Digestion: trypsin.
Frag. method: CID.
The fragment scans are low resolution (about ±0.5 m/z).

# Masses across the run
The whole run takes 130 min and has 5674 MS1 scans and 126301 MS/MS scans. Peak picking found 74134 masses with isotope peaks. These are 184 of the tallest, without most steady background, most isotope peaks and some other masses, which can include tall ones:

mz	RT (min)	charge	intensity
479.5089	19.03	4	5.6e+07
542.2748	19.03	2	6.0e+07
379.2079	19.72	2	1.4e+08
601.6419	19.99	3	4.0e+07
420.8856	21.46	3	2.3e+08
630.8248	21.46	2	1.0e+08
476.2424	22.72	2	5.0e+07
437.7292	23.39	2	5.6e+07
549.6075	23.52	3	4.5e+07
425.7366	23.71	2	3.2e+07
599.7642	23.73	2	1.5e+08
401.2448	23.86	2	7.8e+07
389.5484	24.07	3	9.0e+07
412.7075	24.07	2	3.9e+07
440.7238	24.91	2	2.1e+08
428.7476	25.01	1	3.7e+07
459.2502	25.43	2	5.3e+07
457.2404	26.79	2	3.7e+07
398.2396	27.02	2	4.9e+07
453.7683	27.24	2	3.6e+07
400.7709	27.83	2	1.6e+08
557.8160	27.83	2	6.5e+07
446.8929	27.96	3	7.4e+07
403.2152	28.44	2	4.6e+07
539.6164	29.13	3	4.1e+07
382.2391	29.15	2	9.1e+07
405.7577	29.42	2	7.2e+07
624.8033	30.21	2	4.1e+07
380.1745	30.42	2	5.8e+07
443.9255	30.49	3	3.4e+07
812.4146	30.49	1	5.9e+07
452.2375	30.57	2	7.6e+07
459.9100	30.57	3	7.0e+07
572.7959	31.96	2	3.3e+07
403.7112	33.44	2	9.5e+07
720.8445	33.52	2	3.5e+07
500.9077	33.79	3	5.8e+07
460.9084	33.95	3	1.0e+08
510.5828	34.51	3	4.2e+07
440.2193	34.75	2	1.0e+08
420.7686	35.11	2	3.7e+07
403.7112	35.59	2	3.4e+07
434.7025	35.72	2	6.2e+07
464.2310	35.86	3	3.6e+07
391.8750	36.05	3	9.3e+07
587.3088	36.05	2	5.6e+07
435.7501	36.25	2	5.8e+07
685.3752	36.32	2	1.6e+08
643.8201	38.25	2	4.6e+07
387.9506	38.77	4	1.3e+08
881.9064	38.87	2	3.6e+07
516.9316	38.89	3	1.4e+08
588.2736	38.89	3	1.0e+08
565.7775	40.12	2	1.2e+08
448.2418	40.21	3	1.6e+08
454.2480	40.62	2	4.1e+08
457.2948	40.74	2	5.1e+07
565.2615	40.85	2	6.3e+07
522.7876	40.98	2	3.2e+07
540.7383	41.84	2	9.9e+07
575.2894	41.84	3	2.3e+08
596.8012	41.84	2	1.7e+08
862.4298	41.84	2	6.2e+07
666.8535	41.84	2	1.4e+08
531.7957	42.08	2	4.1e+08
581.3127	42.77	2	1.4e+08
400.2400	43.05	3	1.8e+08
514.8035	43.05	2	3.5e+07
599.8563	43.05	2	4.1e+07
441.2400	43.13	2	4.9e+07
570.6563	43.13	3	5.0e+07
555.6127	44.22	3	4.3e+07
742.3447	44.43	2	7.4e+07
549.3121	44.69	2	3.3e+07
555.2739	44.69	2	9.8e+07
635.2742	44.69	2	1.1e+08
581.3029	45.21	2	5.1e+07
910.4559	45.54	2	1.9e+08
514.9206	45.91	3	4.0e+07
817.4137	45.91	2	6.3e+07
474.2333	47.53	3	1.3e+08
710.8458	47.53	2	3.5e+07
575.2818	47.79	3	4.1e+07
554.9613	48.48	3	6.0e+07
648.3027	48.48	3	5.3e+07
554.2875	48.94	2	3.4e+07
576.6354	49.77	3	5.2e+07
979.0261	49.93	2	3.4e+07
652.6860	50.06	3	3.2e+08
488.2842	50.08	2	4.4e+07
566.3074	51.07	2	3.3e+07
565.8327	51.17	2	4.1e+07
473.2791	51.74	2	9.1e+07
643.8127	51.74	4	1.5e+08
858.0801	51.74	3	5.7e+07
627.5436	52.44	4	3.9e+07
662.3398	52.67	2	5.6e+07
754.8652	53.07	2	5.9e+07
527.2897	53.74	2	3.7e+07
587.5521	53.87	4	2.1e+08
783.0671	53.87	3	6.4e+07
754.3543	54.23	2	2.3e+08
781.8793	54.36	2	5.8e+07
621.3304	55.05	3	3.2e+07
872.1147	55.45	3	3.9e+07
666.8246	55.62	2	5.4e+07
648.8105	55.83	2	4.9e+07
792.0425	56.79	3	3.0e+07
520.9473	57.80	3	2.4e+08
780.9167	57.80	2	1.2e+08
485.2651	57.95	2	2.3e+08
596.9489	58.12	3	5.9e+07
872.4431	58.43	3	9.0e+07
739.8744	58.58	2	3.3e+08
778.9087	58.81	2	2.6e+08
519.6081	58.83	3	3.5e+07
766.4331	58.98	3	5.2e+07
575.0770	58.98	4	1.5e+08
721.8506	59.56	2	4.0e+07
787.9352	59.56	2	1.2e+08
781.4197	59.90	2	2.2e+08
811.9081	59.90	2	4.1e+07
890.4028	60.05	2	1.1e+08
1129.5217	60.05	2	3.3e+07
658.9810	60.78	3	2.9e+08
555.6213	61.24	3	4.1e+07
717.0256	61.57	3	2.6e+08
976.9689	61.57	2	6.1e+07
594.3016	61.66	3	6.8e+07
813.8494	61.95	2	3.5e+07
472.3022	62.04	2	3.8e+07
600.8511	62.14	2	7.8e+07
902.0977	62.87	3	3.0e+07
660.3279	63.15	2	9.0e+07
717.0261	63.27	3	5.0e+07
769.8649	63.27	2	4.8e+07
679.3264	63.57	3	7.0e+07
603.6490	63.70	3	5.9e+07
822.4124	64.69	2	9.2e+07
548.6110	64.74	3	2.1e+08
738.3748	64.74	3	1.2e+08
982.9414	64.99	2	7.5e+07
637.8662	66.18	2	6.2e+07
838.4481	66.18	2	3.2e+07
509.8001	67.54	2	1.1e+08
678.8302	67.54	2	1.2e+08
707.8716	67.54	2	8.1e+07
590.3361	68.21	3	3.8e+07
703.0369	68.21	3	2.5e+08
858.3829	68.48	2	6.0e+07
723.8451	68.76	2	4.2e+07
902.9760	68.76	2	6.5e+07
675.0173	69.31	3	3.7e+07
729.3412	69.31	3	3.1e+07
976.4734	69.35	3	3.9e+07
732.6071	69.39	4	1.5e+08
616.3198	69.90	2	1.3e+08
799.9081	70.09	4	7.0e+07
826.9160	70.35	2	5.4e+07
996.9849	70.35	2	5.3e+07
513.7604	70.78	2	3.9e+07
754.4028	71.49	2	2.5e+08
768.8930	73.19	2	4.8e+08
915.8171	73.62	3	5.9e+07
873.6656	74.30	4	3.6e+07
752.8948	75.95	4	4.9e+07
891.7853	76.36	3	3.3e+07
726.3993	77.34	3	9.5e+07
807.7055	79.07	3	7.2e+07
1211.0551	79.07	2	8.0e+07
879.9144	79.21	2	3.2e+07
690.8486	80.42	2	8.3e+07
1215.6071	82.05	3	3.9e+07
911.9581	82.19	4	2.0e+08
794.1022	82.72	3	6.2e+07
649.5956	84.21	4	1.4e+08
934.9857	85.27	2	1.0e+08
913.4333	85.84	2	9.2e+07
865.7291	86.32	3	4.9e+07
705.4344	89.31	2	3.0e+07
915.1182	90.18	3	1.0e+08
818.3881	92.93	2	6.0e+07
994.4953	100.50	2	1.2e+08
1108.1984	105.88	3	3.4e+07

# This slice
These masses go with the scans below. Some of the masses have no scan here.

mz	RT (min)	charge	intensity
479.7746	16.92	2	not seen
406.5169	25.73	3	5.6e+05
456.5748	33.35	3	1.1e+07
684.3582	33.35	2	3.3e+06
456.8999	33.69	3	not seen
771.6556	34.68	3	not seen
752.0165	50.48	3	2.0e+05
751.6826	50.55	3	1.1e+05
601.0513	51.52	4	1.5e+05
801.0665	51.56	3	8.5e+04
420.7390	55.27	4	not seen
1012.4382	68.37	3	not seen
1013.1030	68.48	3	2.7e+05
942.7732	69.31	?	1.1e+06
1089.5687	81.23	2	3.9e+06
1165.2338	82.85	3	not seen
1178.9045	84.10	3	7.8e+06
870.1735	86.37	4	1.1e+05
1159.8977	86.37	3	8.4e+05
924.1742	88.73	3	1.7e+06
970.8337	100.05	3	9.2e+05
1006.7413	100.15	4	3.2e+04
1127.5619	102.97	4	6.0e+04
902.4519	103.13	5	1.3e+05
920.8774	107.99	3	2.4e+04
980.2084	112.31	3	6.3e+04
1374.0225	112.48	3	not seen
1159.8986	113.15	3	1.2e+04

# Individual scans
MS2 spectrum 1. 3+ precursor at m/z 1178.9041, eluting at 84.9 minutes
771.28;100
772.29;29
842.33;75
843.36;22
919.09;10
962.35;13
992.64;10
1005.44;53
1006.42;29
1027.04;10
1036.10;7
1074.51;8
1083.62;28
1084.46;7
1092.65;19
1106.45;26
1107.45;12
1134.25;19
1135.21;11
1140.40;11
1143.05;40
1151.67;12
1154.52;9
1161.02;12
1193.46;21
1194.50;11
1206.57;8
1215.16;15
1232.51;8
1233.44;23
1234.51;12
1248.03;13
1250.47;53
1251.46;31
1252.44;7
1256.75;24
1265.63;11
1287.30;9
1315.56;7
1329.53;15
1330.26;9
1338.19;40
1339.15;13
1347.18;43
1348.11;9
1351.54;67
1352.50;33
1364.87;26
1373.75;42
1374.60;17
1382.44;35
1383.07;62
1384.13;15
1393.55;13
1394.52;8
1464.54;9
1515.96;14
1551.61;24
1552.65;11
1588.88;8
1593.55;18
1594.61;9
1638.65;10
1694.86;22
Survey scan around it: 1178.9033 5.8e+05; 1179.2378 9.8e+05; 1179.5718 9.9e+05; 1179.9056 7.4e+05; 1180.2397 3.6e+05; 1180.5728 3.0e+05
Peak labels:
mz,ion
771.28,y7
772.29,y7 iso1
842.33,y8
843.36,y8 iso1
919.09,b16^2
962.35,b8
992.64,b17^2
1005.44,y9
1006.42,y9 iso1
1027.04,b18-H2O^2
1036.10,b18^2
1083.62,b19-H2O^2
1092.65,b19^2
1106.45,y10
1107.45,y10 iso1
1143.05,b20^2
1151.67,y21^2
1193.46,y11
1194.50,y11 iso1
1215.16,b22^2
1232.51,y12-H2O
1233.44,b11 or y12-NH3
1250.47,y12
1251.46,y12 iso1
1265.63,b23^2
1287.30,y24^2
1338.19,b24-H2O^2
1347.18,b24^2
1351.54,y13
1352.50,y13 iso1
1373.75,b25-H2O^2
1383.07,b25^2
1393.55,b12
1394.52,b12 iso1
1464.54,y14
1551.61,y15
1552.65,y15 iso1
1588.88,b29^2
1593.55,b14
1594.61,b14 iso1
1638.65,b30^2
1694.86,b31^2
Top candidate: MFIIDKVDGDVC[Carbamidomethyl]SLNEFSITGSTYAPEGEVLK
Probability: 99%
Alternatives: none in contention

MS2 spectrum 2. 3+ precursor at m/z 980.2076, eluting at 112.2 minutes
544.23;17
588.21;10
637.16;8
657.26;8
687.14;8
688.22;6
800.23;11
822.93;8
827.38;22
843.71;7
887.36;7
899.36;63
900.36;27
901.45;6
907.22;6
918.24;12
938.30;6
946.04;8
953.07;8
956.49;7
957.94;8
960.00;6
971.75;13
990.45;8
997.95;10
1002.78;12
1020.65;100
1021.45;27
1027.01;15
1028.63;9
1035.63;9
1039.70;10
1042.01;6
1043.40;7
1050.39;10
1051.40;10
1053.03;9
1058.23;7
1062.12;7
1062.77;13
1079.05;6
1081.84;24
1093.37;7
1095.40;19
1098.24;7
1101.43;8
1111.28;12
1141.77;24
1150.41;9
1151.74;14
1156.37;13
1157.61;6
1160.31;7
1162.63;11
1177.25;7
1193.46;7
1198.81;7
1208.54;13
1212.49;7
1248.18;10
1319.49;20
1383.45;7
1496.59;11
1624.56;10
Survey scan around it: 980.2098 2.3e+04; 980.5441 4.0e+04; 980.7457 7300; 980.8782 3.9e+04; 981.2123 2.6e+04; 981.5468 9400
Peak labels:
mz,ion
544.23,y4
637.16,b6
657.26,y5
800.23,b7
827.38,y7
899.36,b8
900.36,b8 iso1
918.24,b18^2
971.75,y18^2
990.45,y8
1020.65,y19^2
1141.77,b22^2
1151.74,y21^2
1156.37,b11
1208.54,y22^2
Top candidate: IVPVDIYVPGCPPTAEALLYGILQLQR
Probability: 90%
Alternatives: none in contention

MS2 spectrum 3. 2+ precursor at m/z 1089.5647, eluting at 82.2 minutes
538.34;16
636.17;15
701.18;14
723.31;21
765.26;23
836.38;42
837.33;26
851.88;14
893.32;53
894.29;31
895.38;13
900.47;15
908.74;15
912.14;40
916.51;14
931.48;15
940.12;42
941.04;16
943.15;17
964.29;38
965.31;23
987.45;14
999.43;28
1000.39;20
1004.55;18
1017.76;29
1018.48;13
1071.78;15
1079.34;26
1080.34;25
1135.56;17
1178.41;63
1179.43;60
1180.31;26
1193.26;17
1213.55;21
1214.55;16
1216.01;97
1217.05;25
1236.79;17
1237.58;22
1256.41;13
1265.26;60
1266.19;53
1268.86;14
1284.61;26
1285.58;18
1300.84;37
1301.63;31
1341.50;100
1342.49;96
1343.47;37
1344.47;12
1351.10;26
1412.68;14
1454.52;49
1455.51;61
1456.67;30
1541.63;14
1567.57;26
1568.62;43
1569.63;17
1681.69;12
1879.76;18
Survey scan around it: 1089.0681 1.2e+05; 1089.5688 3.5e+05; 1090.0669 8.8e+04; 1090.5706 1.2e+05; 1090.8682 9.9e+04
Peak labels:
mz,ion
636.17,y5
723.31,b7
765.26,y6
836.38,b8
837.33,b8 iso1
893.32,y8
894.29,y8 iso1
940.12,y17^2
964.29,y9
965.31,y9 iso1
999.43,b9
1000.39,b9 iso1
1079.34,y10
1178.41,y11
1179.43,y11 iso1
1213.55,b11
1214.55,b11 iso1
1284.61,b12
1285.58,b12 iso1
1341.50,y12
1342.49,y12 iso1
1412.68,b14
1454.52,y13
1541.63,b15
1567.57,y14
Top candidate: IGQPTLLLYVDAGAETMTQR at M+1
Probability: 85%
Alternatives: none in contention

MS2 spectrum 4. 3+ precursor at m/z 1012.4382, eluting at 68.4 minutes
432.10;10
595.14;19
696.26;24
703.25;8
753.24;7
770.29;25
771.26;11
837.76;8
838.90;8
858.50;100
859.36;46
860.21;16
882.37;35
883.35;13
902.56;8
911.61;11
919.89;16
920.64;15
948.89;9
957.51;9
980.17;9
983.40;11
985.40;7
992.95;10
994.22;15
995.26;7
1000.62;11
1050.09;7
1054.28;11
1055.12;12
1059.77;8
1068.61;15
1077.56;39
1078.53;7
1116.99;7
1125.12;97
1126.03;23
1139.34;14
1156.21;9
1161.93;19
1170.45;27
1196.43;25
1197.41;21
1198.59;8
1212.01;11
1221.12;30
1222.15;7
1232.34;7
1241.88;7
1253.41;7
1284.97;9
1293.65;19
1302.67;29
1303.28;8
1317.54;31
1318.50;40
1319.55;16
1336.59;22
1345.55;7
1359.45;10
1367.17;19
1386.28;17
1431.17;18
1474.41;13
Peak labels:
mz,ion
432.10,y3
595.14,y4
696.26,y5
882.37,y6
883.35,y6 iso1
902.56,y14^2
948.89,b16^2
985.40,b8-H2O
1068.61,b18-H2O^2
1077.56,b18^2
1139.34,y8
1170.45,b19^2
1196.43,y9
1197.41,y9 iso1
1212.01,b20-H2O^2
1221.12,b20^2
1232.34,b10
1253.41,y20^2
1293.65,b21-H2O^2
1302.67,b21^2
1317.54,a11
1345.55,b11
1359.45,y10
1367.17,b22^2
1431.17,b23^2
1474.41,b12
Top candidate: LDWDDRTTNDLEDSYGQEWTYEQR
Probability: 99%
Alternatives: none in contention

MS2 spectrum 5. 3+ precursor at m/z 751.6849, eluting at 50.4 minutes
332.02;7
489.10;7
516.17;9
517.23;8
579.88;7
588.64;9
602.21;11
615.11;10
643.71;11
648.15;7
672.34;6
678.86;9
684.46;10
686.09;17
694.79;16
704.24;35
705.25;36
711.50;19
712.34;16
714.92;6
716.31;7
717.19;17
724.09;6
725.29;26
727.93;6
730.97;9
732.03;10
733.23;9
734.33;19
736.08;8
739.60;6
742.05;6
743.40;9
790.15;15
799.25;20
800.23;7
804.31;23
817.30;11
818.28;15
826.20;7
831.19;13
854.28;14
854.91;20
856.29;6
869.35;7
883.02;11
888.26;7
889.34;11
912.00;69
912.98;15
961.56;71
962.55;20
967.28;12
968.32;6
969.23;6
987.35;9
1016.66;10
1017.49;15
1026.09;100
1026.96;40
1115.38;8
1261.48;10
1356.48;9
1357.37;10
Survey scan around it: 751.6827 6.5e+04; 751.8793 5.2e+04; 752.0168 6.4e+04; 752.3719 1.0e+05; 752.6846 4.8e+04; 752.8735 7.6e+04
Peak labels:
mz,ion
332.02,b3
489.10,y5
579.88,b10^2
602.21,y6
643.71,b11^2
684.46,y18^3
711.50,y13^2
716.31,b12-H2O^2
717.19,y7
725.29,b12^2
727.93,y19^3
790.15,y14^2
804.31,y8
817.30,b14-H2O^2
826.20,b14^2
831.19,b7
854.91,y15^2
883.02,b15^2
912.00,y16^2
961.56,y17^2
967.28,y9
968.32,y9 iso1
987.35,b18-H2O^2
1026.09,y18^2
Top candidate: AMEVDERPTEQYSDIGGLDK
Probability: 99%
Alternatives: none in contention

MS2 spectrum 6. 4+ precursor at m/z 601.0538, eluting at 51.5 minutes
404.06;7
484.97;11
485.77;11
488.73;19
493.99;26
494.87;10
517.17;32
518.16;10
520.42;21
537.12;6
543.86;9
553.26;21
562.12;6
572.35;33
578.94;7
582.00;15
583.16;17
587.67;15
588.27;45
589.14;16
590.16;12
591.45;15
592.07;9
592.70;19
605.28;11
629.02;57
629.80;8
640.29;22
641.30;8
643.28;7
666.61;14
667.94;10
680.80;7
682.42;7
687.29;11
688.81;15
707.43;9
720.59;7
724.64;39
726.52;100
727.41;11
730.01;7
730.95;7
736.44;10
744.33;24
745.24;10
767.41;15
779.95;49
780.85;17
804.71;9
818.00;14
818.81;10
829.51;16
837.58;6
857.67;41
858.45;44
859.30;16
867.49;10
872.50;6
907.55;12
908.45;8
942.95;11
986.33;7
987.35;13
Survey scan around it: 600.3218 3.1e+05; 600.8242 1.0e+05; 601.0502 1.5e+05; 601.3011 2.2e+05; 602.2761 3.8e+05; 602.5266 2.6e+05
Peak labels:
mz,ion
404.06,y3
517.17,y4
518.16,y4 iso1
572.35,b15^3
588.27,y5
589.14,y5 iso1
629.02,b17^3
687.29,y6
736.44,y13^2
744.33,y7
745.24,y7 iso1
767.41,b7
779.95,b13^2
818.00,y14^2
829.51,b14^2
857.67,b15^2
867.49,y15^2
907.55,b16^2
942.95,b17^2
Top candidate: HIDCAQVYQNEKEVGVALQEK
Probability: 90%
Alternatives: none in contention

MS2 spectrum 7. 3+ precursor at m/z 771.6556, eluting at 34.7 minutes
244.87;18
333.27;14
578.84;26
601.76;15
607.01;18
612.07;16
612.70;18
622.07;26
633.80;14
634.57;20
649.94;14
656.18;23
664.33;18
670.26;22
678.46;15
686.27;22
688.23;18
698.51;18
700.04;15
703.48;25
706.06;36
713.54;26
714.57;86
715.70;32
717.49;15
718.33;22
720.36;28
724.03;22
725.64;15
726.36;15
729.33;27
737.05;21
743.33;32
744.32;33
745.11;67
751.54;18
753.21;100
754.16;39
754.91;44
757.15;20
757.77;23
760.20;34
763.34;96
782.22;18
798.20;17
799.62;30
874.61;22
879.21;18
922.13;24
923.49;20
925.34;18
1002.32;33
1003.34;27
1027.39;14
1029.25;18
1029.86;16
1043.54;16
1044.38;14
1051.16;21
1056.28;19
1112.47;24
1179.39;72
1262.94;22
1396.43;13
Peak labels:
mz,ion
607.01,b11^2
656.18,b12^2
686.27,y6
700.04,b13^2
718.33,b7-H2O
724.03,y13^2
757.77,b14^2
782.22,y7-H2O
1002.32,y9
1003.34,y9 iso1
1029.25,b19^2
1043.54,y19^2
Top candidate: VQVTGHNMGC[Carbamidomethyl]QVSDNPC[Carbamidomethyl]GN[Deamidated]TH
Probability: 30%
Alternatives: none in contention

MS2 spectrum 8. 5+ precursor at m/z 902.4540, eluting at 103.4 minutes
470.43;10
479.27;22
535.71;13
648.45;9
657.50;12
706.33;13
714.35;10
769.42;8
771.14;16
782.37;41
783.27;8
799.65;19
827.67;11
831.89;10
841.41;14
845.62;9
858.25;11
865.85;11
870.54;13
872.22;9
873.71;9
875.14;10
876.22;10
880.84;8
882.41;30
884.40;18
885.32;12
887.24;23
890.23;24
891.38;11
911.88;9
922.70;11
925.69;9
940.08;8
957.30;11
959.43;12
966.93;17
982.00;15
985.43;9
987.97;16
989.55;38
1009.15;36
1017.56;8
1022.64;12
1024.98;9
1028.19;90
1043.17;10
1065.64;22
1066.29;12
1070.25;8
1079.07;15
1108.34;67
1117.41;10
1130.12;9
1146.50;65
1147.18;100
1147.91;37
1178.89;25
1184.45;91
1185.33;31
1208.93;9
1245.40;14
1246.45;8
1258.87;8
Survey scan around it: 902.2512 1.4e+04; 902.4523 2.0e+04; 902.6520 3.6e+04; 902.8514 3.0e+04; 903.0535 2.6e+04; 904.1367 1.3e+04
Peak labels:
mz,ion
479.27,b8^2
657.50,b12^2 or b6
769.42,b14-H2O^2
880.84,y15^2
957.30,b8
1028.19,y26^3
1108.34,y29^3
1184.45,y31^3
Top candidate: RAAPFNNWLDGAIEDLQDVWLVHSVEETQSLLTAHEQFK at M+1
Probability: 40%
Alternatives: none in contention

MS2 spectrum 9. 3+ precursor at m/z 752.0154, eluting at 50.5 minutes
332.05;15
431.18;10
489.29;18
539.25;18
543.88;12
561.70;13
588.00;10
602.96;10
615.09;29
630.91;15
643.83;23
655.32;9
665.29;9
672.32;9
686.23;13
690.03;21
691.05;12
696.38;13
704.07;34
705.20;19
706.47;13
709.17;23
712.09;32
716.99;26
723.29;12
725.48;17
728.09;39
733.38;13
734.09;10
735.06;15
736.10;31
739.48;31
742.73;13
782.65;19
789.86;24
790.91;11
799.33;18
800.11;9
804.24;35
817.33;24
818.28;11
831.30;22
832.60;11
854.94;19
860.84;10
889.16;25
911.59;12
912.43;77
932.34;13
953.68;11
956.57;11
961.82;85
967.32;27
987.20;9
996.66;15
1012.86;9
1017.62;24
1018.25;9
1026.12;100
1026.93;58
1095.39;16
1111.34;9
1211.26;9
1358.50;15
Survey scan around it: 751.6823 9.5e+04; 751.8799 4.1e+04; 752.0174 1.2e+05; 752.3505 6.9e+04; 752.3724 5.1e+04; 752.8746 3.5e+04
Peak labels:
mz,ion
332.05,b3
431.18,b4
489.29,y5
643.83,b11^2
712.09,y13^2
725.48,b12^2
728.09,y19^3
789.86,y14^2
804.24,y8
817.33,b14-H2O^2
831.30,b7
911.59,b16^2 or y16^2
961.82,y17^2
967.32,y9
996.66,b18^2
1026.12,y18^2
1095.39,y10
Top candidate: AMEVDERPTEQYSDIGGLDK at M+1
Probability: 75%
Alternatives: AMEVDERPTEQ[Deamidated]YSDIGGLDK, probability 10%

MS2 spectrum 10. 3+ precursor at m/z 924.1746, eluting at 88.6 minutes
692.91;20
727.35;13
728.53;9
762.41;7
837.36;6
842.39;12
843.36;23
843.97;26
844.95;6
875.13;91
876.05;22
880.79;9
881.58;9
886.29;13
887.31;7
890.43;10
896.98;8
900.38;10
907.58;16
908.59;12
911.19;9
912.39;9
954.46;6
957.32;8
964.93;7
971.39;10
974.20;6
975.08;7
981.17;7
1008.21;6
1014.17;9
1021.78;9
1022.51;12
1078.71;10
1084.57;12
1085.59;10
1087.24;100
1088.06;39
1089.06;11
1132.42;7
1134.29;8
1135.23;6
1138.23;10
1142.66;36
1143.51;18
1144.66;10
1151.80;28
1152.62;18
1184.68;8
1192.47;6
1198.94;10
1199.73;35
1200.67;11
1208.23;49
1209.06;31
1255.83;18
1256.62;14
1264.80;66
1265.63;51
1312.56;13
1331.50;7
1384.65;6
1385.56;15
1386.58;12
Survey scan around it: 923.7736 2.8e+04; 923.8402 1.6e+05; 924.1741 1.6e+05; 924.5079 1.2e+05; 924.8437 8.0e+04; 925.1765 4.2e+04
Peak labels:
mz,ion
692.91,y12^2 or y17^3
727.35,y6
842.39,y7
843.36,y14^2 or b14^2
875.13,b22^3
886.29,y22^3
900.38,b15^2
907.58,y15^2
954.46,y8-NH3
971.39,y8
1021.78,b17^2
1084.57,y9 or b9
1087.24,y18^2
1142.66,b19^2
1151.80,y19^2
1198.94,b20^2 or y20-H2O^2
1199.73,y10
1200.67,y10 iso1
1208.23,y20^2
1255.83,b21^2 or y21-H2O^2
1264.80,y21^2
1312.56,b22^2
1384.65,y12
1385.56,b11
1386.58,b11 iso1
Top candidate: LQLLEPFDKWDGKDLEDLQILIK at M+1
Probability: 80%
Alternatives: LQ[Deamidated]LLEPFDKWDGKDLEDLQILIK, probability 10%

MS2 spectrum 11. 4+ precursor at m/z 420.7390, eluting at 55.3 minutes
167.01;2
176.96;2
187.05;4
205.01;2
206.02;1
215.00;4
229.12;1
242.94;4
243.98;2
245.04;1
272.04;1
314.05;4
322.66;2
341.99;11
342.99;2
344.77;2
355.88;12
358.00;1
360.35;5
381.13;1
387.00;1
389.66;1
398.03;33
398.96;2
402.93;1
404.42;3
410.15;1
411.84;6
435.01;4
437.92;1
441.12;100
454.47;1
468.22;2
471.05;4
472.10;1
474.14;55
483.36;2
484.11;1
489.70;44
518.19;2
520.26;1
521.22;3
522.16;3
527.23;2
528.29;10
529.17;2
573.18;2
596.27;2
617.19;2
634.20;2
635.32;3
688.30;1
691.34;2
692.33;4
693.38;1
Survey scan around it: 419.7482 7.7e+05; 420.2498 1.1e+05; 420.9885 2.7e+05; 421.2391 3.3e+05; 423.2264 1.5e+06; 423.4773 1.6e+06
Peak labels:
mz,ion
341.99,b7^2
398.03,b12^3
Top candidate: ASASLPRKPSVPWQR
Probability: 90%
Alternatives: none in contention

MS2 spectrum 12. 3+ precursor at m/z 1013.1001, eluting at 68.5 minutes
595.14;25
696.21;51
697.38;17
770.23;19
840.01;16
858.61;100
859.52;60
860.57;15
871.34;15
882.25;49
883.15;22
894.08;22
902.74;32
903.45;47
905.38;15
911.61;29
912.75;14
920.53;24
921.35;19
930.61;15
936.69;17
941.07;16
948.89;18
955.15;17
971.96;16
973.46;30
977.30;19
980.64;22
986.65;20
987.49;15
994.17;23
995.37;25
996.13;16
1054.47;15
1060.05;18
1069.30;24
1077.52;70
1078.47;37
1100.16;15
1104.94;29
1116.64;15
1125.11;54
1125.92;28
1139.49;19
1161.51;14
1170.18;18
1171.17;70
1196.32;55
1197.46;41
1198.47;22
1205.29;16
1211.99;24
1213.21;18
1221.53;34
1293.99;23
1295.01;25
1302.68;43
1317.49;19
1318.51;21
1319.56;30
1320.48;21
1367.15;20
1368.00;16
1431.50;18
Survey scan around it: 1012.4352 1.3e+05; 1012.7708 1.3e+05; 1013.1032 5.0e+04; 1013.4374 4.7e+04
Peak labels: none made
Top candidate: unassigned

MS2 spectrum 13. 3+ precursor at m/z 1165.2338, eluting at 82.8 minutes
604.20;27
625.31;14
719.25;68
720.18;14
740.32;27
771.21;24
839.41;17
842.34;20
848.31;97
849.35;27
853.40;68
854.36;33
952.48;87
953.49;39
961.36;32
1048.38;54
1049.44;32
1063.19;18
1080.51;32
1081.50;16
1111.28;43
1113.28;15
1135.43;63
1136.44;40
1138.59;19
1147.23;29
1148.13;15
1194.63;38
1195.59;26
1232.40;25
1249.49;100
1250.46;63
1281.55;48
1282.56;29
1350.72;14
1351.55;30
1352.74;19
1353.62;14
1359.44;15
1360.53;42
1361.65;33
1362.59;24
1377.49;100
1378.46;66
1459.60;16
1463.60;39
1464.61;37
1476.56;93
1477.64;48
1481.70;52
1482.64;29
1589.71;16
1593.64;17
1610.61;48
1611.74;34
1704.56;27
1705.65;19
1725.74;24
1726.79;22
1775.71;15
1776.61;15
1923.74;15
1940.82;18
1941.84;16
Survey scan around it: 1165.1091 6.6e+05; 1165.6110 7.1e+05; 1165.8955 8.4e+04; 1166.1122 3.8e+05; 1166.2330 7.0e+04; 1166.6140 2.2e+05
Relative to scan 1, the neutral mass is about 41.01 Da lighter. Recurring here: scan 1's y7, y8 and y13. Shifted by that mass, divided by the ion's charge: scan 1's b22^2 to 1194.63.
Peak labels:
mz,ion
625.31,b11^2
771.21,y7
842.34,y8
961.36,b8-NH3
1194.63,b22^2
1232.40,b11-NH3 or y12-H2O
1249.49,b11
1351.55,y13
1352.74,y13 iso1
Top candidate: M[Oxidation]FIIDKVDGDVCSLNEFSITGSTYAPEGEVLK
Probability: 90%
Alternatives: none in contention

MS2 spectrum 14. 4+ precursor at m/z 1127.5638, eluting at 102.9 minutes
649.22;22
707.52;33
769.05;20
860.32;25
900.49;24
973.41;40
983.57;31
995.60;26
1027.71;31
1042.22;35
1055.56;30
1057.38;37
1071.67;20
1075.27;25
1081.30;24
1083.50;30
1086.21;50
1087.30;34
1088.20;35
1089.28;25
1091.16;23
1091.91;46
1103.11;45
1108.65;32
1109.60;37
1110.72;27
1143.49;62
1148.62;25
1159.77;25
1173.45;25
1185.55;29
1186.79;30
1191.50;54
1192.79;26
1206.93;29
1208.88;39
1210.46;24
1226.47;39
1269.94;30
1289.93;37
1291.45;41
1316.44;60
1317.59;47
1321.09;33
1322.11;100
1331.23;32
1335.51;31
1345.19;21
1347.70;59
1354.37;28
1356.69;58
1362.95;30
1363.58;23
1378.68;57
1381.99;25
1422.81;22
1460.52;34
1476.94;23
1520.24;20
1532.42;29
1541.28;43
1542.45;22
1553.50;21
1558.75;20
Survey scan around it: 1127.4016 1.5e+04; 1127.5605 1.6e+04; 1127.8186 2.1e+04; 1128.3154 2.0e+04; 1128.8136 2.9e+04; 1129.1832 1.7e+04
Peak labels:
mz,ion
860.32,y7
973.41,y8
1042.22,y18^2
1173.45,y10
1185.55,b10
1191.50,y20^2
1331.23,b23^2
1362.95,y23^2 or b36^3
1476.94,y25^2
1532.42,y26-H2O^2
1541.28,y26^2
1553.50,b27^2
Top candidate: RAAPFNNWLDGAIEDLQDVWLVHSVEETQSLLTAHEQFK
Probability: 90%
Alternatives: none in contention

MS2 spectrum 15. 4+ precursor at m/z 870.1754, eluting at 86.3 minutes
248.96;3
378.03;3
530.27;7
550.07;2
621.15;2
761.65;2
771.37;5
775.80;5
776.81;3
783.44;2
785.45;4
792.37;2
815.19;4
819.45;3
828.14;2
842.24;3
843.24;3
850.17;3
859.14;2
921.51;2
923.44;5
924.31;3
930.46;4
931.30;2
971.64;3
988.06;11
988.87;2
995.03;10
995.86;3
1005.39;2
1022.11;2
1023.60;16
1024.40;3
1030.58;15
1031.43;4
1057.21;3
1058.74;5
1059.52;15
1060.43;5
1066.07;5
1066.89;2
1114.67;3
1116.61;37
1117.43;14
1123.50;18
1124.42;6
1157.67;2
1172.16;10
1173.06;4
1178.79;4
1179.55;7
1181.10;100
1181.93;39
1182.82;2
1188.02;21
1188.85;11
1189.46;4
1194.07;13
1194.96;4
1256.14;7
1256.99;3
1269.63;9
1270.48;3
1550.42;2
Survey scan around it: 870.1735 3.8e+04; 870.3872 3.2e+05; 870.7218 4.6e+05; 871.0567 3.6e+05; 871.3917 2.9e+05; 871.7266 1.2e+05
Compared with scan 1, the neutral mass is about 57.02 Da lighter. The peaks in common include scan 1's y7 and y9. Shifted by that mass, divided by the ion's charge: that scan's y21^2 to 1123.50.
Peak labels:
mz,ion
771.37,y7
850.17,y16^2
971.64,y18^2
1005.39,y9
1023.60,y29-H2O^3
1116.61,y31^3 or b10-H2O
1123.50,y21^2
Top candidate: MFIIDKVDGDVCSLNEFSITGSTYAPEGEVLK
Probability: 85%
Alternatives: none in contention

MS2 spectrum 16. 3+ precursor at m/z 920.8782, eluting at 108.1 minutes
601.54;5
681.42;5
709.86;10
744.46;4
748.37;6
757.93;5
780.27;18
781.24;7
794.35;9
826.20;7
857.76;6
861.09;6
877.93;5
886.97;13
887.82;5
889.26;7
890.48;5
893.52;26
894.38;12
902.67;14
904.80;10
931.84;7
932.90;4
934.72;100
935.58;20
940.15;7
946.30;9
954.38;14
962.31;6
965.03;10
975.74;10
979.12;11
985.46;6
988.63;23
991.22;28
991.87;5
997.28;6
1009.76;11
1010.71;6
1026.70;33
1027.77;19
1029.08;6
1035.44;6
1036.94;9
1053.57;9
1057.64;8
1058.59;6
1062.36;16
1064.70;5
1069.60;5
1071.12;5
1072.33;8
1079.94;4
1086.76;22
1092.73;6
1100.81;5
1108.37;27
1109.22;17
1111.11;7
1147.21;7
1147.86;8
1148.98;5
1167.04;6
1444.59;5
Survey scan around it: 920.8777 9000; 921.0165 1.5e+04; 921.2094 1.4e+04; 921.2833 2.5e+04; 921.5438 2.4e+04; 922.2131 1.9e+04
Peak labels:
mz,ion
780.27,b9
781.24,b9 iso1
893.52,b10
894.38,b10 iso1
934.72,y18^2
979.12,b21-H2O^2
991.22,y19^2
1026.70,y20^2
1062.36,y21^2
1147.21,y23^2
Top candidate: IAVALAVAAIPEGLPAVITTCLALGTRR
Probability: 60%
Alternatives: none in contention

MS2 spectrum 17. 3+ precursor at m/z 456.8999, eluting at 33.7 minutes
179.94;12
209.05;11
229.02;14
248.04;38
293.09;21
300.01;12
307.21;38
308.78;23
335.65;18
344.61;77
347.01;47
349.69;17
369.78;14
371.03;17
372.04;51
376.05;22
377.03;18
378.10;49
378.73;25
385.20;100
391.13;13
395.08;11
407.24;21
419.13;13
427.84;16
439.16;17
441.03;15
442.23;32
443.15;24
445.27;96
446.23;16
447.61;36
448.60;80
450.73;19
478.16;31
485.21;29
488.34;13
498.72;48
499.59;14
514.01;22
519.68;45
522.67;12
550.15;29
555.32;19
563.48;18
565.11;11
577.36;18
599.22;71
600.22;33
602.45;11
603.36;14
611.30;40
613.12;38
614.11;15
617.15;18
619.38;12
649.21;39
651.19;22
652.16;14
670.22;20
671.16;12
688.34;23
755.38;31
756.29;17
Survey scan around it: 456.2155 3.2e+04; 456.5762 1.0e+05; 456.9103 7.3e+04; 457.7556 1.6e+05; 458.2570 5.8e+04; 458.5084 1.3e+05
Peak labels:
mz,ion
209.05,b2
307.21,b6^2
335.65,b7^2
349.69,y6^2
372.04,y3
378.10,y7^2
385.20,b8^2
427.84,y8^2
442.23,b9^2
450.73,precursor-H2O^3
485.21,y4
498.72,b10^2
514.01,b5
599.22,y5
600.22,y5 iso1
611.30,b12^2
613.12,b6
614.11,b6 iso1
649.21,y12^2
670.22,b7
755.38,y7
756.29,y7 iso1
Top candidate: AHSSMVGVNLPQK at M+1
Probability: 85%
Alternatives: none in contention

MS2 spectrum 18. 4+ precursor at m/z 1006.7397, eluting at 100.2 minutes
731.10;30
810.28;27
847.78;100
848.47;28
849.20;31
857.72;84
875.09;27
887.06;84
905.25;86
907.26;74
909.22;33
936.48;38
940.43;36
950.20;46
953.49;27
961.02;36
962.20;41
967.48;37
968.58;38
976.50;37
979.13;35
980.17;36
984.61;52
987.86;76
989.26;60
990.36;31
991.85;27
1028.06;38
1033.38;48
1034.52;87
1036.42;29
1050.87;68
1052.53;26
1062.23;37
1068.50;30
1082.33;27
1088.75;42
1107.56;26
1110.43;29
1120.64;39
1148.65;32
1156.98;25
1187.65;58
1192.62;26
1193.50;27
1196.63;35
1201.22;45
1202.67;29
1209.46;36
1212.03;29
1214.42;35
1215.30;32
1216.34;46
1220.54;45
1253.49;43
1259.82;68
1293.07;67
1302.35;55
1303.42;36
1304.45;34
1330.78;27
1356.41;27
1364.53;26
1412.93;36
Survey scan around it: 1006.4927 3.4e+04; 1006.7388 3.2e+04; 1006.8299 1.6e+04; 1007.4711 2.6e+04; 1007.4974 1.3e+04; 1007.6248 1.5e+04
Peak labels: none made
Top candidate: none found

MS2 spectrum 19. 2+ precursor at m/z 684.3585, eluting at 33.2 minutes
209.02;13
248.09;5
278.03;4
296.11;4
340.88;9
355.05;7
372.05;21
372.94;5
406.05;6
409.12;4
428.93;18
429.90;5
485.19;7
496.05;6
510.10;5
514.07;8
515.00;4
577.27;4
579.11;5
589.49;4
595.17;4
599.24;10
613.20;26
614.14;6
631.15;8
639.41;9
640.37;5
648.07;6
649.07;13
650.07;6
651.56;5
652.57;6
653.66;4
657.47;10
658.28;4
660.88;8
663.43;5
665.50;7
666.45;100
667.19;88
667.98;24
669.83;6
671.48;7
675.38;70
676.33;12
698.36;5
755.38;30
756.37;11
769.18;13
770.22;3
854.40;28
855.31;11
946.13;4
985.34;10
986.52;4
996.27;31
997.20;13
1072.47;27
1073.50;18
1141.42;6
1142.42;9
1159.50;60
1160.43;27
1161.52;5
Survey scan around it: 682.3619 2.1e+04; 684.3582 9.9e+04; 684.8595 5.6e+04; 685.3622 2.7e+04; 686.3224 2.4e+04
Peak labels:
mz,ion
209.02,b2
278.03,b3-H2O
296.11,b3
372.05,y3
372.94,y3 iso1
485.19,y4
496.05,b5-H2O
514.07,b5
515.00,b5 iso1
595.17,b6-H2O
599.24,y5
613.20,b6
614.14,b6 iso1
649.07,y12^2
675.38,precursor-H2O^2
698.36,y6
755.38,y7
756.37,y7 iso1
769.18,b8
770.22,b8 iso1
854.40,y8
855.31,y8 iso1
985.34,y9
986.52,y9 iso1
996.27,b10
997.20,b10 iso1
1072.47,y10
1073.50,y10 iso1
1141.42,y11-H2O
1142.42,y11-NH3
1159.50,y11
1160.43,y11 iso1
Top candidate: AHSSMVGVNLPQK
Probability: 99%
Alternatives: none in contention

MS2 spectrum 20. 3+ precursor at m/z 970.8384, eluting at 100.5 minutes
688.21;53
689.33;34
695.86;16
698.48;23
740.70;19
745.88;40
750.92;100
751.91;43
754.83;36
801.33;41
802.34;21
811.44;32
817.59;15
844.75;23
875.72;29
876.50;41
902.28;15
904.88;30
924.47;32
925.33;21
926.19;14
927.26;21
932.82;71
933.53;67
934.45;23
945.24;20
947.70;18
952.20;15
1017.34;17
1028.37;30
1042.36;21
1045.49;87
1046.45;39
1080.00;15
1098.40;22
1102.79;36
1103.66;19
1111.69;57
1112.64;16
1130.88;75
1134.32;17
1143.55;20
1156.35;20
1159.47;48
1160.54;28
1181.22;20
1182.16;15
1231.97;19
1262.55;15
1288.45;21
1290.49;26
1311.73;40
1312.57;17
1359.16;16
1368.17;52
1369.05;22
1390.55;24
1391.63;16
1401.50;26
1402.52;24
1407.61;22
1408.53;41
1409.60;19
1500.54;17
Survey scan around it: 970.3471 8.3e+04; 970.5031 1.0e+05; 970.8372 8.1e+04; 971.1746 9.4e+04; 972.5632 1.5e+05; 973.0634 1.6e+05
Peak labels:
mz,ion
688.21,y6
698.48,b13^2 or y18^3
745.88,b14-H2O^2
754.83,b14^2
801.33,y7
802.34,y7 iso1
811.44,b15^2
875.72,b16^2 or y23^3
932.82,b17^2 or y25^3
1045.49,y9
1046.45,y9 iso1
1111.69,b20^2
1159.47,y10
1160.54,y10 iso1
1262.55,b23^2
1288.45,y11
1311.73,b24^2
1359.16,b25-H2O^2
1368.17,b25^2
1401.50,y12
1402.52,y12 iso1
Top candidate: LGDPAEYAHLVQTIIENPFLN[Deamidated]GEVIR at M+1
Probability: 90%
Alternatives: none in contention

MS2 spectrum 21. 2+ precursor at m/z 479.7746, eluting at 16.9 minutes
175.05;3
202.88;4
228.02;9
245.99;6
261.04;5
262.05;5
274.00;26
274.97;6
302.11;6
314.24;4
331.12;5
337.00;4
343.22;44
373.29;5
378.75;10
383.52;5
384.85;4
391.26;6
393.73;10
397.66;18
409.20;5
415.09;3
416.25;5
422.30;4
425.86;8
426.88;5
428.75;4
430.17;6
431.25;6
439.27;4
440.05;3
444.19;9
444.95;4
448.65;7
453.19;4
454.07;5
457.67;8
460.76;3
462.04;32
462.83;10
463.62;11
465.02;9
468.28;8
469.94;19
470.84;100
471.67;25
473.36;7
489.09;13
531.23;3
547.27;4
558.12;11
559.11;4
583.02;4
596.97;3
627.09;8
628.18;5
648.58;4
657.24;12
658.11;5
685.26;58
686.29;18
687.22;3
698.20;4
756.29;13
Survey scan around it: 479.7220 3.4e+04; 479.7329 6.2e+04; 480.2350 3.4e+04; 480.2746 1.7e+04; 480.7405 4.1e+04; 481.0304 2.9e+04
Peak labels:
mz,ion
175.05,y1
245.99,a2
274.00,b2 or y2
343.22,y7^2
444.19,y4
470.84,precursor-H2O^2
657.24,a7
685.26,y7 or b7
Top candidate: WSGLALGVR
Probability: 85%
Alternatives: none in contention

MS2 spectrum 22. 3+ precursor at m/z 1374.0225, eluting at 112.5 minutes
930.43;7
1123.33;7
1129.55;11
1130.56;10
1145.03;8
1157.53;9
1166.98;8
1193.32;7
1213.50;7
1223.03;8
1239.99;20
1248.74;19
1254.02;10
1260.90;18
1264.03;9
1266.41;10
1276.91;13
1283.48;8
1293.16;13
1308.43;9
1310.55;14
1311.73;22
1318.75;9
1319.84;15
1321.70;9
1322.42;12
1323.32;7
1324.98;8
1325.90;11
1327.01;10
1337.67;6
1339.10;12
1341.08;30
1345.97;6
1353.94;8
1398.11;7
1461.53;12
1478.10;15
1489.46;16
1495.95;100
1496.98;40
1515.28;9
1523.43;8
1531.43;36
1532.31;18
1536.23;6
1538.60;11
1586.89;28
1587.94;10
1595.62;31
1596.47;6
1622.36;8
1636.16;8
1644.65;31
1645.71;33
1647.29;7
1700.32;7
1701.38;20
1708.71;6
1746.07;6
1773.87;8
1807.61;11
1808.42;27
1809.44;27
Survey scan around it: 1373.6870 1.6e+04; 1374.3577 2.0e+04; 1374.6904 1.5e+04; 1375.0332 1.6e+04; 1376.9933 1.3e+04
Peak labels:
mz,ion
930.43,b8
1129.55,b10
1166.98,b20^2
1248.74,y33^3
1276.91,y22^2
1495.95,y26^2
1531.43,y27^2
1595.62,y28^2
1644.65,y29^2
1808.42,y32^2
Top candidate: DFLQAQQVQAPVELYSDWLTVGHVDEFMTFIPIPGK at M+1
Probability: 60%
Alternatives: none in contention

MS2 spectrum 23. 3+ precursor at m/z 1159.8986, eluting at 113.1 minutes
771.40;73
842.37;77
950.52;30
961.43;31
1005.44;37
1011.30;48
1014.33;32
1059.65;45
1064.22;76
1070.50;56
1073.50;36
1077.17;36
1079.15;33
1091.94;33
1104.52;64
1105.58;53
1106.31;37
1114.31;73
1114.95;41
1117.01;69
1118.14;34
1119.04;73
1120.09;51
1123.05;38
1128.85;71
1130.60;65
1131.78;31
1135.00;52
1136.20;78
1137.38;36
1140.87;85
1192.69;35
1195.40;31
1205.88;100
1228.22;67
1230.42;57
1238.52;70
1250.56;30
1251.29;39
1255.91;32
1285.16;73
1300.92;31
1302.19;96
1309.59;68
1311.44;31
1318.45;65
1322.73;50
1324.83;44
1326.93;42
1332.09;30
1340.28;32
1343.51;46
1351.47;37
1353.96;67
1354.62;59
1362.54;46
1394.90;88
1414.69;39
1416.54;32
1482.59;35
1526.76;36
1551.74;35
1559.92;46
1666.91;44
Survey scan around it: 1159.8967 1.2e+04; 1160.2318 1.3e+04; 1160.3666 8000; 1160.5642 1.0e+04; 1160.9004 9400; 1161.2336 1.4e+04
Same neutral mass as scan 15, at another charge, but 27 min later. Shared peaks include scan 15's y7, y9 and y21^2.
Peak labels:
mz,ion
771.40,y7
842.37,y8
1005.44,y9
1064.22,b19^2
1123.05,y21^2
1230.42,y23^2
1250.56,y12
1351.47,y13
1551.74,y15
Top candidate: MFIIDKVDGDVCSLNEFSITGSTYAPEGEVLK
Probability: 90%
Alternatives: none in contention

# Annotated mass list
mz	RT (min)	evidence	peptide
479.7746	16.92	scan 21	WSGLALGVR
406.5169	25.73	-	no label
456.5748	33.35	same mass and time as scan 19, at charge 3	AHSSMVGVNLPQK
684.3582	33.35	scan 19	AHSSMVGVNLPQK
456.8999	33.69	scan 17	AHSSMVGVNLPQK at M+1
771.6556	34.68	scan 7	VQVTGHNMGC[Carbamidomethyl]QVSDNPC[Carbamidomethyl]GN[Deamidated]TH (only a guess)
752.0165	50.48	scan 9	AMEVDERPTEQYSDIGGLDK at M+1 (modification uncertain)
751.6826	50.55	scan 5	AMEVDERPTEQYSDIGGLDK
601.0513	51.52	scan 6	HIDCAQVYQNEKEVGVALQEK
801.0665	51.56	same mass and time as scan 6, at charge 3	HIDCAQVYQNEKEVGVALQEK
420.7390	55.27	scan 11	ASASLPRKPSVPWQR
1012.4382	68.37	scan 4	LDWDDRTTNDLEDSYGQEWTYEQR
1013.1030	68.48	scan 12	no label
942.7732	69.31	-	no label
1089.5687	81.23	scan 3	IGQPTLLLYVDAGAETMTQR at M+1
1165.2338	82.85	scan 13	M[Oxidation]FIIDKVDGDVCSLNEFSITGSTYAPEGEVLK
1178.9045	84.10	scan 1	MFIIDKVDGDVC[Carbamidomethyl]SLNEFSITGSTYAPEGEVLK
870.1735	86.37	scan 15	MFIIDKVDGDVCSLNEFSITGSTYAPEGEVLK
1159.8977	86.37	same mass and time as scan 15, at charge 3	MFIIDKVDGDVCSLNEFSITGSTYAPEGEVLK
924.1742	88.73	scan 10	LQLLEPFDKWDGKDLEDLQILIK at M+1 (uncertain)
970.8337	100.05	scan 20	LGDPAEYAHLVQTIIENPFLN[Deamidated]GEVIR at M+1
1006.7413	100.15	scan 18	no label
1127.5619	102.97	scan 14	RAAPFNNWLDGAIEDLQDVWLVHSVEETQSLLTAHEQFK
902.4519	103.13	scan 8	RAAPFNNWLDGAIEDLQDVWLVHSVEETQSLLTAHEQFK at M+1 (only a guess)
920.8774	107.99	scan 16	IAVALAVAAIPEGLPAVITTCLALGTRR (uncertain)
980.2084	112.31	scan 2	IVPVDIYVPGCPPTAEALLYGILQLQR
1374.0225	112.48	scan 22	DFLQAQQVQAPVELYSDWLTVGHVDEFMTFIPIPGK at M+1 (uncertain)
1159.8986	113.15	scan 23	MFIIDKVDGDVCSLNEFSITGSTYAPEGEVLK